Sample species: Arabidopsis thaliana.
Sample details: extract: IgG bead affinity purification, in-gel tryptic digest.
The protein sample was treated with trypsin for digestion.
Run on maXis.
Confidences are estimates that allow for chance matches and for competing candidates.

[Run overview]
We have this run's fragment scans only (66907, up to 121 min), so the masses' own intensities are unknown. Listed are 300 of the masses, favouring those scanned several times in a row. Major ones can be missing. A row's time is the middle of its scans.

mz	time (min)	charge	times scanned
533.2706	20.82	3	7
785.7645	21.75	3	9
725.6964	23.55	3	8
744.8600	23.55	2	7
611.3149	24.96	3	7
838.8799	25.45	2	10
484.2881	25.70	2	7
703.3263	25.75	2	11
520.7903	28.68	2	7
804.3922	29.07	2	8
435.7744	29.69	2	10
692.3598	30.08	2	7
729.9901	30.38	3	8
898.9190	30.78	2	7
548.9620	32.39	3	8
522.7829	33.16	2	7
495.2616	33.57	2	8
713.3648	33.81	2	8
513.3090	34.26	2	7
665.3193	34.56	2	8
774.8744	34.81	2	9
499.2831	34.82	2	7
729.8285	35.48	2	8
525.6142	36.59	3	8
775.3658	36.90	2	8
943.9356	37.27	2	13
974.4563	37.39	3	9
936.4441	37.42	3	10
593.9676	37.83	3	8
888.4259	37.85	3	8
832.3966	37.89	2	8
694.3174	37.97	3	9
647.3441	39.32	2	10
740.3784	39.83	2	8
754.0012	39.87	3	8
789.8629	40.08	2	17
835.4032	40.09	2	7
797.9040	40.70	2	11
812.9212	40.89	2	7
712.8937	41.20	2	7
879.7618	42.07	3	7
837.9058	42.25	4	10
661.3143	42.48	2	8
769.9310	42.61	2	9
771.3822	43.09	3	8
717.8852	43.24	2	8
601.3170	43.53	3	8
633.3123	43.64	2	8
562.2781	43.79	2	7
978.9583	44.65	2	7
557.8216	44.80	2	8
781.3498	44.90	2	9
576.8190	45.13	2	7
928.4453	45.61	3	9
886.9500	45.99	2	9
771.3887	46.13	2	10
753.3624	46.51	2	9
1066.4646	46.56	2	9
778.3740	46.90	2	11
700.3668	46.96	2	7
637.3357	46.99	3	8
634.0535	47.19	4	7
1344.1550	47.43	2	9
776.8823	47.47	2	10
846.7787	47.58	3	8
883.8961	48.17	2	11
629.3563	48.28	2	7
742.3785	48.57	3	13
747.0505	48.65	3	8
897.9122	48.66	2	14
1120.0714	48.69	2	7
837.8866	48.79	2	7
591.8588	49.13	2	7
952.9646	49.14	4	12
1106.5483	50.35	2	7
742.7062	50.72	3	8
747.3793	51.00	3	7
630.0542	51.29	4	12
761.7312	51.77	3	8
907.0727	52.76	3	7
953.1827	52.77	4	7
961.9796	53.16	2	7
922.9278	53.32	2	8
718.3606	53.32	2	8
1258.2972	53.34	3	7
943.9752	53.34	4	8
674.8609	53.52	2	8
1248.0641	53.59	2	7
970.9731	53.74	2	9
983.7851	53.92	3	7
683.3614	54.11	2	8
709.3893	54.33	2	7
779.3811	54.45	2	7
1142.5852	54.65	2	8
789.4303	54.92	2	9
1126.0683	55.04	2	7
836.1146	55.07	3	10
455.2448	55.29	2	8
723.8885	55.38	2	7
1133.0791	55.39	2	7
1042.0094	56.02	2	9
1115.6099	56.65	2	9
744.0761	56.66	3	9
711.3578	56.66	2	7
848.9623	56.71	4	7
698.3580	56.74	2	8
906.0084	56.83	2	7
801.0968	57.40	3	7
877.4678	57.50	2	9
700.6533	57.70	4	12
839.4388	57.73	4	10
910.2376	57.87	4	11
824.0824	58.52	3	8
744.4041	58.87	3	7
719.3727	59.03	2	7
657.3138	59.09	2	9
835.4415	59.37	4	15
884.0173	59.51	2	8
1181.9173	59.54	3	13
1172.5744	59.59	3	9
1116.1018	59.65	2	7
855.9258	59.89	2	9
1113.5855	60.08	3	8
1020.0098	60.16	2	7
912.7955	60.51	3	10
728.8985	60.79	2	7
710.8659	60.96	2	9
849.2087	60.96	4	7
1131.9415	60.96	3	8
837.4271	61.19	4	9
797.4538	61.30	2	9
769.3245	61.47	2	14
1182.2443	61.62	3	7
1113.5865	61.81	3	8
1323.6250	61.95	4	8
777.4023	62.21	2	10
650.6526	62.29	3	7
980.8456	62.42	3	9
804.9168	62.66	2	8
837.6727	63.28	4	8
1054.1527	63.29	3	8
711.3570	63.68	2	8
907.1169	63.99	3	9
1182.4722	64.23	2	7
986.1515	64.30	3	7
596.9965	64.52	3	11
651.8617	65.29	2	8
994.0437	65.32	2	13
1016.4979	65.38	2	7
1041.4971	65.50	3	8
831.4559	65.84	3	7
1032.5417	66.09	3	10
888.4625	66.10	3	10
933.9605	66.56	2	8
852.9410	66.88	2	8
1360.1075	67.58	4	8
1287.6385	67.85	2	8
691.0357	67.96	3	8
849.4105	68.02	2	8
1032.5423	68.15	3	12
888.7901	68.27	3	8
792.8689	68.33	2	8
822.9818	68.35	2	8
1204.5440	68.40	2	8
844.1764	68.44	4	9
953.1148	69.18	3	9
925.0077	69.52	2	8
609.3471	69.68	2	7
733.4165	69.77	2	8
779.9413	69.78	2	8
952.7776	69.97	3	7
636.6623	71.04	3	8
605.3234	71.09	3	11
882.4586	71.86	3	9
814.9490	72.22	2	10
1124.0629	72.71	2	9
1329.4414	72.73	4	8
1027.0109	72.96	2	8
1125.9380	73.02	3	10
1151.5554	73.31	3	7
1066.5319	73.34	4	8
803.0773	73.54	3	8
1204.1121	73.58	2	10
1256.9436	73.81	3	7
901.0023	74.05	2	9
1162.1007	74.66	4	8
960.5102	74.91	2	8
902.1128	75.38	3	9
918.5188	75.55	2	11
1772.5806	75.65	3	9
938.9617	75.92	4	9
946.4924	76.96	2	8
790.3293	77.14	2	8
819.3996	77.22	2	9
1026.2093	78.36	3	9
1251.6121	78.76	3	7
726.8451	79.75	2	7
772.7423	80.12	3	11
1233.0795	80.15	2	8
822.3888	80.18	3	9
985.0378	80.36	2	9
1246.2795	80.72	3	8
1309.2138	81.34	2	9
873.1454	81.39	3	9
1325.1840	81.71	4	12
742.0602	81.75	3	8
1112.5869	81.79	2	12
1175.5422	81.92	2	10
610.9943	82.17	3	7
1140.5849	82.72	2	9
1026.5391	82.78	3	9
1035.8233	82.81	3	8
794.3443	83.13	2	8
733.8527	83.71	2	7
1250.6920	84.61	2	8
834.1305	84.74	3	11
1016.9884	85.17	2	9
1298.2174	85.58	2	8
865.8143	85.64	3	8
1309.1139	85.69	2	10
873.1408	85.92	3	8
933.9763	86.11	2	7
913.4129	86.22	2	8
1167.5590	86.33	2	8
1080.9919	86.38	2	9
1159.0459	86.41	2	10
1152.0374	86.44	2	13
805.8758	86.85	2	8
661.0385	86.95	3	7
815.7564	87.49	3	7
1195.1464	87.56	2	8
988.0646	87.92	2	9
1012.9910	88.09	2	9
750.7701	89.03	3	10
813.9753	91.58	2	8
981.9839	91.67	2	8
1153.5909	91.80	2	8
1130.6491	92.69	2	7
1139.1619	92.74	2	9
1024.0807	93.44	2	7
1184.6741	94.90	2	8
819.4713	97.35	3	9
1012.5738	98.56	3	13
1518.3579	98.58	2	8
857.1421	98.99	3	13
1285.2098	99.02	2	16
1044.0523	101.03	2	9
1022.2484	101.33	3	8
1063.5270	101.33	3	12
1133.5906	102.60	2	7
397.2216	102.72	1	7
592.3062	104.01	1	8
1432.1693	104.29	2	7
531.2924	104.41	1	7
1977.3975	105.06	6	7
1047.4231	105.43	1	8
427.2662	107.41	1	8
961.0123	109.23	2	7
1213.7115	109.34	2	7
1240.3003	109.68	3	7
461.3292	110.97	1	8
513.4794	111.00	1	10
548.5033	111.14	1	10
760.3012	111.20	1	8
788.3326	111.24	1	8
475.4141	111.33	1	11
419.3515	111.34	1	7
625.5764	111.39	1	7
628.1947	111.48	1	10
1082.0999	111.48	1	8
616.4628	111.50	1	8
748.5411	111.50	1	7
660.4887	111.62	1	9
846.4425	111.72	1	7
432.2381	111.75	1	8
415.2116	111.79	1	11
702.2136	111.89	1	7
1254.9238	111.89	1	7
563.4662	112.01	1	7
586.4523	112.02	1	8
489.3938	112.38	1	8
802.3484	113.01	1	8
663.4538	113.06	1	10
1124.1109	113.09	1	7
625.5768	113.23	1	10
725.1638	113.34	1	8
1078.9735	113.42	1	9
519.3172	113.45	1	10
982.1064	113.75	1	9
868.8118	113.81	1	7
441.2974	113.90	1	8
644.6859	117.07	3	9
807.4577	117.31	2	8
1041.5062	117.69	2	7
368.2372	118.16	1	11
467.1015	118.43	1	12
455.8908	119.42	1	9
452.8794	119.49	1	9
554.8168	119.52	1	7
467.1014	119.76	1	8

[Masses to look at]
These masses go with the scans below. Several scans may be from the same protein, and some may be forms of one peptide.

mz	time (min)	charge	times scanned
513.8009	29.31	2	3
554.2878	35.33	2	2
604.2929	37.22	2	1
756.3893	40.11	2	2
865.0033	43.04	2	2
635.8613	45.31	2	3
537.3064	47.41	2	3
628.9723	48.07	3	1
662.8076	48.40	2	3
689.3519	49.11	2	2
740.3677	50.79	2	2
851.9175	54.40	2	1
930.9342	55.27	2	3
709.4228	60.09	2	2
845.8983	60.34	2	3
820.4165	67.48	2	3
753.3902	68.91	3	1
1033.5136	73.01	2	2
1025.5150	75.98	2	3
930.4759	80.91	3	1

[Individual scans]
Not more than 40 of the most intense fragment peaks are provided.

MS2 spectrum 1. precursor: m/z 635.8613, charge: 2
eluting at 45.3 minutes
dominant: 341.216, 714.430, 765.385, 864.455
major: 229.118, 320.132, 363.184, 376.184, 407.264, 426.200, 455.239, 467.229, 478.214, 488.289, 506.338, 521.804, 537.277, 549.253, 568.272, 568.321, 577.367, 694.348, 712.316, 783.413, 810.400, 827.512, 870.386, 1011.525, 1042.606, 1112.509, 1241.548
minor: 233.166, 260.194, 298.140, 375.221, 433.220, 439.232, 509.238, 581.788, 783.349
Explained peaks:
- 260.194: y2+
- 407.264: y3+
- 506.338: y4+
- 577.367: y5+
- 714.430: y6+
- 827.512: y7+
- 1042.606: y9+
- 521.804: y9++
- 229.118: b2+
- 694.348: b6+
- 765.385: b7+
- 864.455: b8+
- 1011.525: b9+
- 298.140: b3-H2O+
- 426.200: b4-H2O+
- 455.239: internal-HAVF
Proposed peptide: DLSQIHAVFIK
Posterior probability: 99%
Protein: Pentatricopeptide repeat-containing protein At5g48910 (PCMP-H38, Q9FI80)

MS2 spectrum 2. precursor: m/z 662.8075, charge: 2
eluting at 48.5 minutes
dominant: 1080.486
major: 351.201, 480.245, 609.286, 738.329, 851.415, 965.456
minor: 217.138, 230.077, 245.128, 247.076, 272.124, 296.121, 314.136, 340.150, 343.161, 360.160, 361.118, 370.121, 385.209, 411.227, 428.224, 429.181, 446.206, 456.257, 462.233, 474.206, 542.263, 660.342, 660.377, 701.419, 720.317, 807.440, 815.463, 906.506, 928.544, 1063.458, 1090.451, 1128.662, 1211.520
Explained peaks:
- 351.201: y3+
- 480.245: y4+
- 609.286: y5+
- 738.329: y6+
- 851.415: y7+
- 965.456: y8+
- 1080.486: y9+
- 1211.520: y10+
- 245.128: b2+
- 360.160: b3+
- 474.206: b4+
- 462.233: y4-H2O+
- 720.317: y6-H2O+
- 1063.458: y9-NH3+
- 217.138: a2+
- 446.206: a4+
- 230.077: internal-DN
- 247.076: internal-MD
- 343.161: internal-DNL
- 361.118: internal-MDN
Proposed peptide: LMDNLEEEFGK
Posterior probability: 99%
Protein: EH domain-containing protein 2 (EHD2, B3LF48)

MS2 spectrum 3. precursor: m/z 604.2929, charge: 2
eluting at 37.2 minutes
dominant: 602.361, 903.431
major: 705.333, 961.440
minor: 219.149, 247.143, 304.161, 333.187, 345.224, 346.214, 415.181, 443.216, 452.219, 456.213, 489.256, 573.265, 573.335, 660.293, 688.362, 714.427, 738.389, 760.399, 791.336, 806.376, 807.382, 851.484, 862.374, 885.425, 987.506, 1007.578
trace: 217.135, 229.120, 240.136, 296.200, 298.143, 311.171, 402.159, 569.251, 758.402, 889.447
Explained peaks:
- 304.161: y2+
- 573.265: y5+
- 660.293: y6+
- 791.336: y7+
- 862.374: y8+
- 961.440: y9+
- 247.143: b2+
- 346.214: b3+
- 402.159: y3-NH3+
- 219.149: a2+
Proposed peptide: FVVAMSGPDER
Posterior probability: 99%
Protein: EH domain-containing protein 2 (EHD2, B3LF48)

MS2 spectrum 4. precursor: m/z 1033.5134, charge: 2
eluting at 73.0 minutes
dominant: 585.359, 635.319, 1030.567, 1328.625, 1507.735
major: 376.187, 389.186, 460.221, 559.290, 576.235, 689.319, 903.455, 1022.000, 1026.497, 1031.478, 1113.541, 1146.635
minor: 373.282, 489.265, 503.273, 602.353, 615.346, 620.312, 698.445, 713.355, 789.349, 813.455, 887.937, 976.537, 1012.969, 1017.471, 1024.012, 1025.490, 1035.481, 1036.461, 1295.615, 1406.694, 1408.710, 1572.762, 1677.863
Explained peaks:
- 373.282: y3+
- 585.359: y5+
- 698.445: y6+
- 976.537: y8+
- 1146.635: y10+
- 1507.735: y13+
- 903.455: y16++
- 389.186: b3+
- 460.221: b4+
- 559.290: b5+
- 789.349: b7+
- 1026.497: b10-CH4SO+
Proposed peptide: M[Oxidation]IQAVDDMLGYDIPDLLK
Posterior probability: 99%
Protein: EH domain-containing protein 2 (EHD2, B3LF48)

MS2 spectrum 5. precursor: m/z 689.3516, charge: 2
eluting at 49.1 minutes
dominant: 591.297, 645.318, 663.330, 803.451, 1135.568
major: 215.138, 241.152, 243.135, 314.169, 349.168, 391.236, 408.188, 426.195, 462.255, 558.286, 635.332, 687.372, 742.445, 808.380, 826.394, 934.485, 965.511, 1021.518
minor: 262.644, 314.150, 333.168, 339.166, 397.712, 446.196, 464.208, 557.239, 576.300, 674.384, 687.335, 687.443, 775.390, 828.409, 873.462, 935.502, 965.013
Explained peaks:
- 349.168: y3+
- 462.255: y4+
- 591.297: y5+
- 803.451: y7+
- 934.485: y8+
- 1021.518: y9+
- 1135.568: y10+
- 243.135: b2+
- 339.166: b3-H2O+
- 426.195: b4-H2O+
- 557.239: b5-H2O+
- 215.138: a2+
Proposed peptide: EINSMLVEISDK
Posterior probability: 99%
Protein: Pentatricopeptide repeat-containing protein At5g48910 (PCMP-H38, Q9FI80)

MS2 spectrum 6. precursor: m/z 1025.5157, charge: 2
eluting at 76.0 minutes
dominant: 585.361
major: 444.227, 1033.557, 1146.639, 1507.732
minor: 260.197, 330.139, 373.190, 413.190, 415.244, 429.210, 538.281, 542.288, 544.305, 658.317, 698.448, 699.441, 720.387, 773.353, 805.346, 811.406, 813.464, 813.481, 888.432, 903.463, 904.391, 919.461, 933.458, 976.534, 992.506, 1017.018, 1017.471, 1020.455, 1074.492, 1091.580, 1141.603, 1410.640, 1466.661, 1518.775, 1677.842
Relative to scan 4, this peptide measures about 16.00 Da lighter. Shared peaks include that scan's y5+, y6+, y8+, y10+, y13+ and y16++. Moved by the same mass: scan 4's b3+ to 373.190, b4+ to 444.227, b7+ to 773.353.
Explained peaks:
- 260.197: y2+
- 585.361: y5+
- 698.448: y6+
- 813.464: y7+
- 976.534: y8+
- 1033.557: y9+
- 1146.639: y10+
- 1507.732: y13+
- 1677.842: y15+
- 903.463: y16++
- 373.190: b3+
- 444.227: b4+
- 658.317: b6+
- 773.353: b7+
- 904.391: b8+
- 1017.471: b9+
- 1074.492: b10+
Proposed peptide: MIQAVDDMLGYDIPDLLK
Posterior probability: 99%
Protein: EH domain-containing protein 2 (EHD2, B3LF48)

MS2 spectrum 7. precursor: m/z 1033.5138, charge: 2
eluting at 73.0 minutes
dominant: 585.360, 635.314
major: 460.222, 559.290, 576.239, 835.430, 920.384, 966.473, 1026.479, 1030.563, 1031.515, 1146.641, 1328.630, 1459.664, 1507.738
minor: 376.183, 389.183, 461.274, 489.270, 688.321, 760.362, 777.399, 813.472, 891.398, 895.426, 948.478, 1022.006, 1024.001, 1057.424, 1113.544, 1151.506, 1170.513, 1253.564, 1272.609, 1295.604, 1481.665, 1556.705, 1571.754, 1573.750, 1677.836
The same precursor as scan 4 and at about the same time. The peaks in common include scan 4's b3+, b4+, b5+, y5+, y10+ and y13+.
Explained peaks:
- 585.360: y5+
- 813.472: y7+
- 1146.641: y10+
- 1507.738: y13+
- 1677.836: y15+
- 389.183: b3+
- 460.222: b4+
- 559.290: b5+
- 920.384: b8+
- 1253.564: b11+
- 1481.665: b13+
Proposed peptide: M[Oxidation]IQAVDDMLGYDIPDLLK
Posterior probability: 90%
Protein: EH domain-containing protein 2 (EHD2, B3LF48)

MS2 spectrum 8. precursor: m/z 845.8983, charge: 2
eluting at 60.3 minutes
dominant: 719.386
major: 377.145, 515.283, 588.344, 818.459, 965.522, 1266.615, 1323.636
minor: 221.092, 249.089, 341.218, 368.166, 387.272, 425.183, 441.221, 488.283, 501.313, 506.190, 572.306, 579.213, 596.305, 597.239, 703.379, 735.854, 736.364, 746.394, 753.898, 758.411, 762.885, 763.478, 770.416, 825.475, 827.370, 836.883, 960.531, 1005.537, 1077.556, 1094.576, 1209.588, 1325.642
Explained peaks:
- 387.272: y3+
- 501.313: y4+
- 588.344: y5+
- 719.386: y6+
- 818.459: y7+
- 965.522: y8+
- 1094.576: y9+
- 1209.588: y10+
- 1266.615: y11+
- 1323.636: y12+
- 735.854: y13++
- 221.092: b2+
- 368.166: b3+
- 425.183: b4+
- 597.239: b6+
- 1077.556: y9-NH3+
- 596.305: y10-H2O++
- 579.213: b6-H2O+
- 836.883: p-H2O++
- 377.145: internal-FGGD
Proposed peptide: YGFGGDEFVMSNLVR
Posterior probability: 99%
Protein: Pentatricopeptide repeat-containing protein At5g48910 (PCMP-H38, Q9FI80)

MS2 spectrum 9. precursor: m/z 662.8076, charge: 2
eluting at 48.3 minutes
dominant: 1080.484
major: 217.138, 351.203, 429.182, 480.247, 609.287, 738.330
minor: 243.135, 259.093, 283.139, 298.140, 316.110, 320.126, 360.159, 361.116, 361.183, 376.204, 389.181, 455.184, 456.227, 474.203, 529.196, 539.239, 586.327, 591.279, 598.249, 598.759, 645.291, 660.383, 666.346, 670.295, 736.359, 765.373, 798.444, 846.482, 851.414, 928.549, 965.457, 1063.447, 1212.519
The same precursor as scan 2 and at about the same time. The peaks in common include that scan's b4+, y3+, y4+, y5+, y6+, y7+, y8+ and y9+.
Explained peaks:
- 351.203: y3+
- 480.247: y4+
- 609.287: y5+
- 738.330: y6+
- 851.414: y7+
- 965.457: y8+
- 1080.484: y9+
- 360.159: b3+
- 474.203: b4+
- 591.279: y5-H2O+
- 217.138: a2+
- 243.135: internal-LE
- 259.093: internal-EE
- 361.116: internal-MDN
Proposed peptide: LMDNLEEEFGK
Posterior probability: 99%
Protein: EH domain-containing protein 2 (EHD2, B3LF48)

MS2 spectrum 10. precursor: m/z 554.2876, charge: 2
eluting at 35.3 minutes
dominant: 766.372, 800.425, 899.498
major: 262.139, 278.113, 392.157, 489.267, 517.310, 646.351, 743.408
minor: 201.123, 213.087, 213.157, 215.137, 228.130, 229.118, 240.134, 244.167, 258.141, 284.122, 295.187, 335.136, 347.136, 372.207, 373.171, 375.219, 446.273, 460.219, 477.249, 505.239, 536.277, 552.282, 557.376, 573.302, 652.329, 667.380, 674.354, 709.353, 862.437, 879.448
Explained peaks:
- 262.139: y2+
- 375.219: y3+
- 489.267: y4+
- 652.329: y5+
- 709.353: y6+
- 766.372: y7+
- 879.448: y8+
- 229.118: b2+
- 862.437: y8-NH3+
- 201.123: a2+
- 278.113: internal-GGY
- 335.136: internal-GYN
- 392.157: internal-GGYN
Proposed peptide: EVLGGYNIDK
Posterior probability: 99%
Protein: EH domain-containing protein 2 (EHD2, B3LF48)

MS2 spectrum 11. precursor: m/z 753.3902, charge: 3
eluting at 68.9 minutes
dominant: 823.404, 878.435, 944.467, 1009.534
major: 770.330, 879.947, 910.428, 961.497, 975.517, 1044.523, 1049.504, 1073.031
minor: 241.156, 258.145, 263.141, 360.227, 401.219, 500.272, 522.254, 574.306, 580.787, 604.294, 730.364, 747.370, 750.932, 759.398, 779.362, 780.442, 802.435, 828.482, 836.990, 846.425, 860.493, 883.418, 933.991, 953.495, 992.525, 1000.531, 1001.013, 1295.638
Explained peaks:
- 747.370: y7+
- 910.428: y8+
- 580.787: y10++
- 730.364: y12++
- 823.404: y14++
- 879.947: y15++
- 944.467: y16++
- 1001.013: y17++
- 1044.523: y18++
- 1073.031: y19++
- 258.145: b3+
- 500.272: b5+
Proposed peptide: LGSLELGEWLHLYAEDSGIR
Posterior probability: 99%
Protein: Pentatricopeptide repeat-containing protein At5g48910 (PCMP-H38, Q9FI80)

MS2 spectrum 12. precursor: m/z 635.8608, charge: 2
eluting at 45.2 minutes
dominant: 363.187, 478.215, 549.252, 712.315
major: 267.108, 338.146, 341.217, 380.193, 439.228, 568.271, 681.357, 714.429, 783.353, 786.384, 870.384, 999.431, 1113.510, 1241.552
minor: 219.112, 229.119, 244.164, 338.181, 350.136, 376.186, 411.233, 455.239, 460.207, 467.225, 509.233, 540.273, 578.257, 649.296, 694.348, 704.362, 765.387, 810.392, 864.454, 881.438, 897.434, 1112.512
Same precursor as scan 1 and at about the same time. Shared peaks include scan 1's b2+, b6+, b7+, b8+ and y6+.
Explained peaks:
- 714.429: y6+
- 229.119: b2+
- 694.348: b6+
- 765.387: b7+
- 864.454: b8+
Proposed peptide: DLSQIHAVFIK
Posterior probability: 90%
Protein: Pentatricopeptide repeat-containing protein At5g48910 (PCMP-H38, Q9FI80)

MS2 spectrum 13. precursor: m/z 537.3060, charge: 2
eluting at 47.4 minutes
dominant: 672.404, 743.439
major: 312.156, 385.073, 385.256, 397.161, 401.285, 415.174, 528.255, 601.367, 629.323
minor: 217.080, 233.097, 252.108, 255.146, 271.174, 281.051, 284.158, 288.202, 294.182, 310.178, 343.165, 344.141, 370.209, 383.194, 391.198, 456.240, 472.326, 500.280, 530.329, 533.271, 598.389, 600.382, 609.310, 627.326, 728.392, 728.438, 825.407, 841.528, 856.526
Explained peaks:
- 288.202: y2+
- 401.285: y3+
- 530.329: y4+
- 601.367: y5+
- 672.404: y6+
- 743.439: y7+
- 856.526: y8+
- 217.080: b2+
- 271.174: y2-NH3+
- 312.156: b3-H2O+
- 383.194: b4-H2O+
Proposed peptide: DTLAAAEILR selected as M+1
Posterior probability: 99%
Protein: Pentatricopeptide repeat-containing protein At5g48910 (PCMP-H38, Q9FI80)

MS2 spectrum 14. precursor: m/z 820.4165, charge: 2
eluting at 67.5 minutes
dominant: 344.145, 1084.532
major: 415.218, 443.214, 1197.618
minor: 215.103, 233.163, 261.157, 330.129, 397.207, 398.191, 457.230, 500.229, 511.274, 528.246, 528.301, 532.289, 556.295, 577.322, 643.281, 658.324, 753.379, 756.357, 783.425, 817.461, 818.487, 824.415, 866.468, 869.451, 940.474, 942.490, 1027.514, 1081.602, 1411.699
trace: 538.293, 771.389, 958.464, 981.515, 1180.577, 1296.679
Explained peaks:
- 397.207: y3+
- 528.246: y4+
- 643.281: y5+
- 756.357: y6+
- 869.451: y7+
- 940.474: y8+
- 1027.514: y9+
- 1084.532: y10+
- 1197.618: y11+
- 1296.679: y12+
- 1411.699: y13+
- 344.145: b3+
- 443.214: b4+
- 556.295: b5+
- 771.389: b8+
- 1180.577: y11-NH3+
- 538.293: b5-H2O+
- 753.379: b8-H2O+
- 866.468: b9-H2O+
- 415.218: a4+
- 528.301: a5+
- 215.103: internal-DV
- 330.129: internal-DDV
Proposed peptide: IDDVLGSALIDMYSK
Posterior probability: 99%
Protein: Pentatricopeptide repeat-containing protein At5g48910 (PCMP-H38, Q9FI80)

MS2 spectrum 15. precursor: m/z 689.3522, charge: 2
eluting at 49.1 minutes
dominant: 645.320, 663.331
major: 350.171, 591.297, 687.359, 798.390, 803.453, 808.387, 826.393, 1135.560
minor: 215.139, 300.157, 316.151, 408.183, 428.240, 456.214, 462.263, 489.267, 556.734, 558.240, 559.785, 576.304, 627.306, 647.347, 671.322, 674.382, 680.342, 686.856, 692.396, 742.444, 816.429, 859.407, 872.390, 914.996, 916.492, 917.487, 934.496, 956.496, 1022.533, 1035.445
Same precursor as scan 5 and at about the same time. The peaks in common include scan 5's y4+, y5+, y7+, y8+ and y10+.
Explained peaks:
- 462.263: y4+
- 591.297: y5+
- 803.453: y7+
- 934.496: y8+
- 1135.560: y10+
- 916.492: y8-H2O+
- 559.785: y10-NH3++
- 215.139: a2+
- 680.342: p-H2O++
- 316.151: internal-ISD
Proposed peptide: EINSMLVEISDK
Posterior probability: 90%
Protein: Pentatricopeptide repeat-containing protein At5g48910 (PCMP-H38, Q9FI80)

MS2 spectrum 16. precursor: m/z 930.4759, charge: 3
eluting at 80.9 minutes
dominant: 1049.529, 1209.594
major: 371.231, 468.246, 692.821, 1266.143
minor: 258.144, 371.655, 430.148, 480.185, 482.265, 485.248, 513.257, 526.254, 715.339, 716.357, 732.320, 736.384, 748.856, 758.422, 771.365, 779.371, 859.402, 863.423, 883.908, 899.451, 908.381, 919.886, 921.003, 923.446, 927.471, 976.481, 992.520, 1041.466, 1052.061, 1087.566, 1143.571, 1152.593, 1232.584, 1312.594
Explained peaks:
- 736.384: y12++
- 1052.061: y17++
- 1087.566: y18++
- 1209.594: y20++
- 1266.143: y21++
- 258.144: b3+
- 371.231: b4+
- 1143.571: y19-NH3++
- 468.246: b5-H2O+
Proposed peptide: SGLLDEAEEFILNM[Oxidation]PIKPDDVIWK selected as M+1
Posterior probability: 60%
Protein: Pentatricopeptide repeat-containing protein At5g48910 (PCMP-H38, Q9FI80), if the peptide is right

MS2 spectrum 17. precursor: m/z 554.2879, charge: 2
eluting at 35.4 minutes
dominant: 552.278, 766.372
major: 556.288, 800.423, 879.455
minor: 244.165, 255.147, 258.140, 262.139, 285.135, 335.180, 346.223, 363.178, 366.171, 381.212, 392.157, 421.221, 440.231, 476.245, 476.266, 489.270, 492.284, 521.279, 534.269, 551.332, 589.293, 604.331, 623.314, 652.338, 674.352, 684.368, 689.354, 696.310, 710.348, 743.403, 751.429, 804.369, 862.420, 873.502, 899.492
The same precursor as scan 10 and at about the same time. Recurring here: that scan's y2+, y4+, y7+ and y8+.
Explained peaks:
- 262.139: y2+
- 489.270: y4+
- 766.372: y7+
- 879.455: y8+
- 440.231: y8++
- 381.212: b4-H2O+
- 392.157: internal-GGYN
Proposed peptide: EVLGGYNIDK
Posterior probability: 99%
Protein: EH domain-containing protein 2 (EHD2, B3LF48)

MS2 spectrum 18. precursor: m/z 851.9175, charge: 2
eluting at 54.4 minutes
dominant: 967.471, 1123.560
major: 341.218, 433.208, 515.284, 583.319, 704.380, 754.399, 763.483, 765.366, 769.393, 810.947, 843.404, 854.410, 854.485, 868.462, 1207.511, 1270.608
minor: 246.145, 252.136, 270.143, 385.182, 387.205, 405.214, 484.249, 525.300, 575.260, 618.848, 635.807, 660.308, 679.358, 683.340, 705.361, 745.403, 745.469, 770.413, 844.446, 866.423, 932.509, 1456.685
Explained peaks:
- 765.366: y6+
- 866.423: y7+
- 967.471: y8+
- 1123.560: y10+
- 1270.608: y11+
- 635.807: y11++
- 1456.685: y13+
- 433.208: b4+
- 405.214: a4+
- 843.404: p-NH3++
Proposed peptide: VFGEFGVTTSC[Carbamidomethyl]VIMR
Posterior probability: 90%
Protein: Polyadenylate-binding protein 8 (PAB8, Q9FXA2)

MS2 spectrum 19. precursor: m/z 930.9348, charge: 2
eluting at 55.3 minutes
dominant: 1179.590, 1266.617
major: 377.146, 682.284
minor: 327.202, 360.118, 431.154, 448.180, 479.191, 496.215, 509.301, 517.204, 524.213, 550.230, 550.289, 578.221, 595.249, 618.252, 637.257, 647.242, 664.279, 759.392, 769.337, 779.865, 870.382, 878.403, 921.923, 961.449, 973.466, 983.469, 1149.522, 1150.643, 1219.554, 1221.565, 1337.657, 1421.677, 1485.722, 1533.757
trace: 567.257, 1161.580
Explained peaks:
- 769.337: y7+
- 870.382: y8+
- 983.469: y9+
- 1337.657: y13+
- 377.146: b3+
- 524.213: b4+
- 595.249: b5+
- 682.284: b6+
- 878.403: b8+
- 360.118: b3-NH3+
- 578.221: b5-NH3+
- 664.279: b6-H2O+
- 973.466: b9-H2O+
- 567.257: a5+
- 921.923: p-H2O++
- 448.180: internal-NDFA
Proposed peptide: FNDFASPVLTSSDFDAK
Posterior probability: 99%
Protein: EH domain-containing protein 2 (EHD2, B3LF48)

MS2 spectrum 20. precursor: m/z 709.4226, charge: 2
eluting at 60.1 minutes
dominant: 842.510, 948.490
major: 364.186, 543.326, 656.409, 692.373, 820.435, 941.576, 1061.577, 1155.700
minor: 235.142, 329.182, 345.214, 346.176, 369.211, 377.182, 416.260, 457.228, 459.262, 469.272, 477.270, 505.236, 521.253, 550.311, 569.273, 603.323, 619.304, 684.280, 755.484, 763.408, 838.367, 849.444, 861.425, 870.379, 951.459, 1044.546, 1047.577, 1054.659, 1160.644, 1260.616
Explained peaks:
- 543.326: y5+
- 656.409: y6+
- 755.484: y7+
- 842.510: y8+
- 941.576: y9+
- 1054.659: y10+
- 1155.700: y11+
- 364.186: b3+
- 477.270: b4+
- 346.176: b3-H2O+
- 459.262: b4-H2O+
- 235.142: a2+
- 369.211: internal-PAIS
Proposed peptide: YVTLVSVLPAISR
Posterior probability: 99%
Protein: Pentatricopeptide repeat-containing protein At5g48910 (PCMP-H38, Q9FI80)

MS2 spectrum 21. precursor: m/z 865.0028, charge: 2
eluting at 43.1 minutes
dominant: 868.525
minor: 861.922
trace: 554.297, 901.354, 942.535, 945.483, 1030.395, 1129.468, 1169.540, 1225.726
Explained peaks:
- 942.535: y9+
- 1225.726: y12+
Proposed peptide: IATAFGLISTSPGKPIR
Posterior probability: 60%
Protein: Pentatricopeptide repeat-containing protein At5g48910 (PCMP-H38, Q9FI80), if the peptide is right

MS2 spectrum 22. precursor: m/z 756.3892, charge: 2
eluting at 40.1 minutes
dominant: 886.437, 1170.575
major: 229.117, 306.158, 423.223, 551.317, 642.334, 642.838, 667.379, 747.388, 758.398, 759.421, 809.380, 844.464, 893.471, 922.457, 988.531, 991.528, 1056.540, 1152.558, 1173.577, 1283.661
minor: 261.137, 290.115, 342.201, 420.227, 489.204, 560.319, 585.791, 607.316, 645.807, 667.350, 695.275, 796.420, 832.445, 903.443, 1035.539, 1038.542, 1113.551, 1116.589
Against scan 17, this peptide measures about 404.20 Da heavier. Shifted by that mass, divided by the ion's charge: scan 17's y4+ to 893.471 (y7+ here), y7+ to 1170.575 (y10+ here), y8+ to 1283.661 (y11+ here), y8++ to 642.334 (y11++ here).
Explained peaks:
- 423.223: y3+
- 551.317: y4+
- 893.471: y7+
- 1056.540: y8+
- 1113.551: y9+
- 1170.575: y10+
- 585.791: y10++
- 1283.661: y11+
- 642.334: y11++
- 229.117: b2+
- 342.201: b3+
- 1152.558: y10-H2O+
- 747.388: p-H2O++
- 642.838: y11++ isotope
Proposed peptide: EVLGGYNIDKFEK
Posterior probability: 99%
Protein: EH domain-containing protein 2 (EHD2, B3LF48)

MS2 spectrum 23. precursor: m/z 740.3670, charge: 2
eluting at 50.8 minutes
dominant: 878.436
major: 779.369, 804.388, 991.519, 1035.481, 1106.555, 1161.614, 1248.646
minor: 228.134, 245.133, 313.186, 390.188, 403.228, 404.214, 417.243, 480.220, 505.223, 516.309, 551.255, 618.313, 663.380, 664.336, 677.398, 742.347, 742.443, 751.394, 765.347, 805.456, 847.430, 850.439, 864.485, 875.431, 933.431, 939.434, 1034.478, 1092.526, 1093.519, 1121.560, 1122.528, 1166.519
Explained peaks:
- 939.434: y8+
- 875.431: y8-CH4SO+
- 1035.481: y9-NH3+
Proposed peptide: ALNELNFM[Oxidation]ALN[Deamidated]GR
Posterior probability: 30%
Close rivals: ALNELN[Deamidated]FM[Oxidation]ALNGR, probability 15%
The site of the modification is ambiguous.
Protein: Polyadenylate-binding protein 8 (PAB8, Q9FXA2), if the peptide is right

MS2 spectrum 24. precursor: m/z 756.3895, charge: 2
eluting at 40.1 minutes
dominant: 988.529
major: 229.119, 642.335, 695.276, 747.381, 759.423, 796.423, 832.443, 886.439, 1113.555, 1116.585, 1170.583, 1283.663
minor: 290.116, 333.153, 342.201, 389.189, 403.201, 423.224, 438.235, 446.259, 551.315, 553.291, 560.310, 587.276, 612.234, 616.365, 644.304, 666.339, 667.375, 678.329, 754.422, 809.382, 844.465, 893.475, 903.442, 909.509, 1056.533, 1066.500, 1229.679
Same precursor as scan 22 and at about the same time. Shared peaks include scan 22's y3+, y4+, y7+, y8+, y9+, y10+, y11+ and y11++.
Explained peaks:
- 423.224: y3+
- 551.315: y4+
- 666.339: y5+
- 893.475: y7+
- 1056.533: y8+
- 1113.555: y9+
- 1170.583: y10+
- 1283.663: y11+
- 642.335: y11++
- 229.119: b2+
- 342.201: b3+
- 438.235: b5-H2O+
- 747.381: p-H2O++
Proposed peptide: EVLGGYNIDKFEK
Posterior probability: 99%
Protein: EH domain-containing protein 2 (EHD2, B3LF48)

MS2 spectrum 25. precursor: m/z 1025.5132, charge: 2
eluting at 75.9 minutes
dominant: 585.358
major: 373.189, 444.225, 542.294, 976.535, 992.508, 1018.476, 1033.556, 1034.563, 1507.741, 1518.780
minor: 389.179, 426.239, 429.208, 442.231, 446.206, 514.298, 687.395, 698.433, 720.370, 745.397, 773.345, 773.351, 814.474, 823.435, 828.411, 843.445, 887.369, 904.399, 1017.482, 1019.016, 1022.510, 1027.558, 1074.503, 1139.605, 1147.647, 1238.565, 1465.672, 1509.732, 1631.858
The same precursor as scan 6 and at about the same time. The peaks in common include that scan's b8+, b9+, b10+, y5+, y6+, y8+, y9+ and y13+.
Explained peaks:
- 585.358: y5+
- 698.433: y6+
- 976.535: y8+
- 1033.556: y9+
- 1507.741: y13+
- 373.189: b3+
- 444.225: b4+
- 773.351: b7+
- 904.399: b8+
- 1017.482: b9+
- 1074.503: b10+
- 1465.672: b13+
- 887.369: b8-NH3+
- 1034.563: y9+ isotope
Proposed peptide: MIQAVDDMLGYDIPDLLK
Posterior probability: 99%
Protein: EH domain-containing protein 2 (EHD2, B3LF48)

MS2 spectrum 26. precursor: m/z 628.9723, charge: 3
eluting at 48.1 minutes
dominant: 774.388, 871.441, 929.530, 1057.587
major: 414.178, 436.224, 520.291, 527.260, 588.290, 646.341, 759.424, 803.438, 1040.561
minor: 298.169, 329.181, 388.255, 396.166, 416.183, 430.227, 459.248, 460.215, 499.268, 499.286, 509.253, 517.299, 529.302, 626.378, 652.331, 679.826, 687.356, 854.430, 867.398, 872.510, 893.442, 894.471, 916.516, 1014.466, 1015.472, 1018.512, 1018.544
Explained peaks:
- 459.248: y3+
- 588.290: y4+
- 687.356: y5+
- 774.388: y6+
- 871.441: y7+
- 436.224: y7++
- 1018.512: y8+
- 679.826: y12++
- 414.178: b3+
- 527.260: b4+
- 867.398: b8+
- 1014.466: b9+
- 396.166: b3-H2O+
- 509.253: b4-H2O+
- 499.268: a4+
- 1015.472: b9+ isotope
Proposed peptide: EFHLPAGDFPSVEHFR
Posterior probability: 99%
Protein: EH domain-containing protein 2 (EHD2, B3LF48)
Likely co-fragmented peptide: TVQGLIEELQK, charge 2, m/z 629.36; its peaks: b3+ 329.181, y3+ 388.255, b5+ 499.286, y4+ 517.299, y5+ 646.341, y6+ 759.424, y7+ 872.510, y8+ 929.530, y9+ 1057.587

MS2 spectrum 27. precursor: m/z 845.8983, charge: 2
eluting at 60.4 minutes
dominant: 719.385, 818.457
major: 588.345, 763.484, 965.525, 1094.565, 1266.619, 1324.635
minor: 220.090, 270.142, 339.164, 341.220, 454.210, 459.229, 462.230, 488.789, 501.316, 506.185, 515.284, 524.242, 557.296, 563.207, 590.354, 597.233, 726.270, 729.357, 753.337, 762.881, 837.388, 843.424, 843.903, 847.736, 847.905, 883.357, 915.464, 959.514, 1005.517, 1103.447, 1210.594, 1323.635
Same precursor as scan 8 and at about the same time. Recurring here: that scan's y4+, y5+, y6+, y7+, y8+, y9+, y11+ and y12+.
Explained peaks:
- 501.316: y4+
- 588.345: y5+
- 719.385: y6+
- 818.457: y7+
- 965.525: y8+
- 1094.565: y9+
- 1266.619: y11+
- 1323.635: y12+
- 597.233: b6+
- 726.270: b7+
- 1103.447: b10+
- 837.388: p-NH3++
- 1324.635: y12+ isotope
Proposed peptide: YGFGGDEFVMSNLVR
Posterior probability: 99%
Protein: Pentatricopeptide repeat-containing protein At5g48910 (PCMP-H38, Q9FI80)

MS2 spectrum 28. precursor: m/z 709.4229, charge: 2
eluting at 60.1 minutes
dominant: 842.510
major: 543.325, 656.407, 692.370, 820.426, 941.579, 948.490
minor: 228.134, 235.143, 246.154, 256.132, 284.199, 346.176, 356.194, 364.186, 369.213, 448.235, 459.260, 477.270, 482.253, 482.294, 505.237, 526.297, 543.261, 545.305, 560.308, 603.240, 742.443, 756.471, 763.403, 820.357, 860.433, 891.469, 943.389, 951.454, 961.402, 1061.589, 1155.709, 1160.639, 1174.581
Same precursor as scan 20 and at about the same time. Recurring here: scan 20's b3+, b4+, y5+, y6+, y8+, y9+ and y11+.
Explained peaks:
- 543.325: y5+
- 656.407: y6+
- 842.510: y8+
- 941.579: y9+
- 1155.709: y11+
- 364.186: b3+
- 477.270: b4+
- 526.297: y5-NH3+
- 346.176: b3-H2O+
- 459.260: b4-H2O+
- 235.143: a2+
- 369.213: internal-PAIS
Proposed peptide: YVTLVSVLPAISR
Posterior probability: 99%
Protein: Pentatricopeptide repeat-containing protein At5g48910 (PCMP-H38, Q9FI80)

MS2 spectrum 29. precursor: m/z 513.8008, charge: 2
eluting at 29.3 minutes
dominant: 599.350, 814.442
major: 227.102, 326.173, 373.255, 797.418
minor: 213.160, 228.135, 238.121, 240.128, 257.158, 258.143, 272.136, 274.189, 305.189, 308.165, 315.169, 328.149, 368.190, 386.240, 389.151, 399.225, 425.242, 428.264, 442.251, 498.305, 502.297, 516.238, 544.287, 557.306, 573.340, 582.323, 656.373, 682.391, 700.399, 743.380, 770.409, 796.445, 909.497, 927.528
Explained peaks:
- 274.189: y2+
- 373.255: y3+
- 502.297: y4+
- 599.350: y5+
- 700.399: y6+
- 814.442: y7+
- 927.528: y8+
- 213.160: b2+
- 257.158: y2-NH3+
- 582.323: y5-NH3+
- 682.391: y6-H2O+
- 797.418: y7-NH3+
- 227.102: internal-PE
- 228.135: internal-LN
- 326.173: internal-PEV
- 328.149: internal-TPE
- 425.242: internal-PEVV
Proposed peptide: VLNTPEVVR
Posterior probability: 99%
Protein: EH domain-containing protein 2 (EHD2, B3LF48)

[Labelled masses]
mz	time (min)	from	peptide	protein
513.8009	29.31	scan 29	VLNTPEVVR	EHD2
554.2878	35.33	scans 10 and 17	EVLGGYNIDK	EHD2
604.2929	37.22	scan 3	FVVAMSGPDER	EHD2
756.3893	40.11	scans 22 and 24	EVLGGYNIDKFEK	EHD2
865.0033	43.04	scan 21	IATAFGLISTSPGKPIR (uncertain)	PCMP-H38, if the peptide is right
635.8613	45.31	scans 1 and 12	DLSQIHAVFIK	PCMP-H38
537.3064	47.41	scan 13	DTLAAAEILR selected as M+1	PCMP-H38
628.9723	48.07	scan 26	EFHLPAGDFPSVEHFR	EHD2
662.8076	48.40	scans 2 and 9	LMDNLEEEFGK	EHD2
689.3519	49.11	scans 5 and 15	EINSMLVEISDK	PCMP-H38
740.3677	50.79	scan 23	ALNELNFM[Oxidation]ALN[Deamidated]GR (only a guess)	PAB8, if the peptide is right
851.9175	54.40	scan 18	VFGEFGVTTSC[Carbamidomethyl]VIMR	PAB8
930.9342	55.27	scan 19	FNDFASPVLTSSDFDAK	EHD2
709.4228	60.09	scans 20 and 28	YVTLVSVLPAISR	PCMP-H38
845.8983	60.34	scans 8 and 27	YGFGGDEFVMSNLVR	PCMP-H38
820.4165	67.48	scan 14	IDDVLGSALIDMYSK	PCMP-H38
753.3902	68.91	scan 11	LGSLELGEWLHLYAEDSGIR	PCMP-H38
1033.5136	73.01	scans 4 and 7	M[Oxidation]IQAVDDMLGYDIPDLLK	EHD2
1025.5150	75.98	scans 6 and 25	MIQAVDDMLGYDIPDLLK	EHD2
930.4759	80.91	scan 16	SGLLDEAEEFILNM[Oxidation]PIKPDDVIWK selected as M+1 (uncertain)	PCMP-H38, if the peptide is right

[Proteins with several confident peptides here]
- Scans 1, 5, 8, 11, 12, 13, 14, 15, 20, 27 and 28: 7 peptides of Pentatricopeptide repeat-containing protein At5g48910 (PCMP-H38, Q9FI80). These scans cover residues 38-48, 54-63, 157-171, 274-321 and 538-549 of its 646 residues. Scans 16 and 21 may belong here too.
- Scans 2, 3, 4, 6, 7, 9, 10, 17, 19, 22, 24, 25, 26 and 29: 8 peptides of EH domain-containing protein 2 (EHD2, B3LF48). These scans cover residues 181-197, 236-246, 382-390, 474-484, 488-516 and 521-538 of its 546 residues.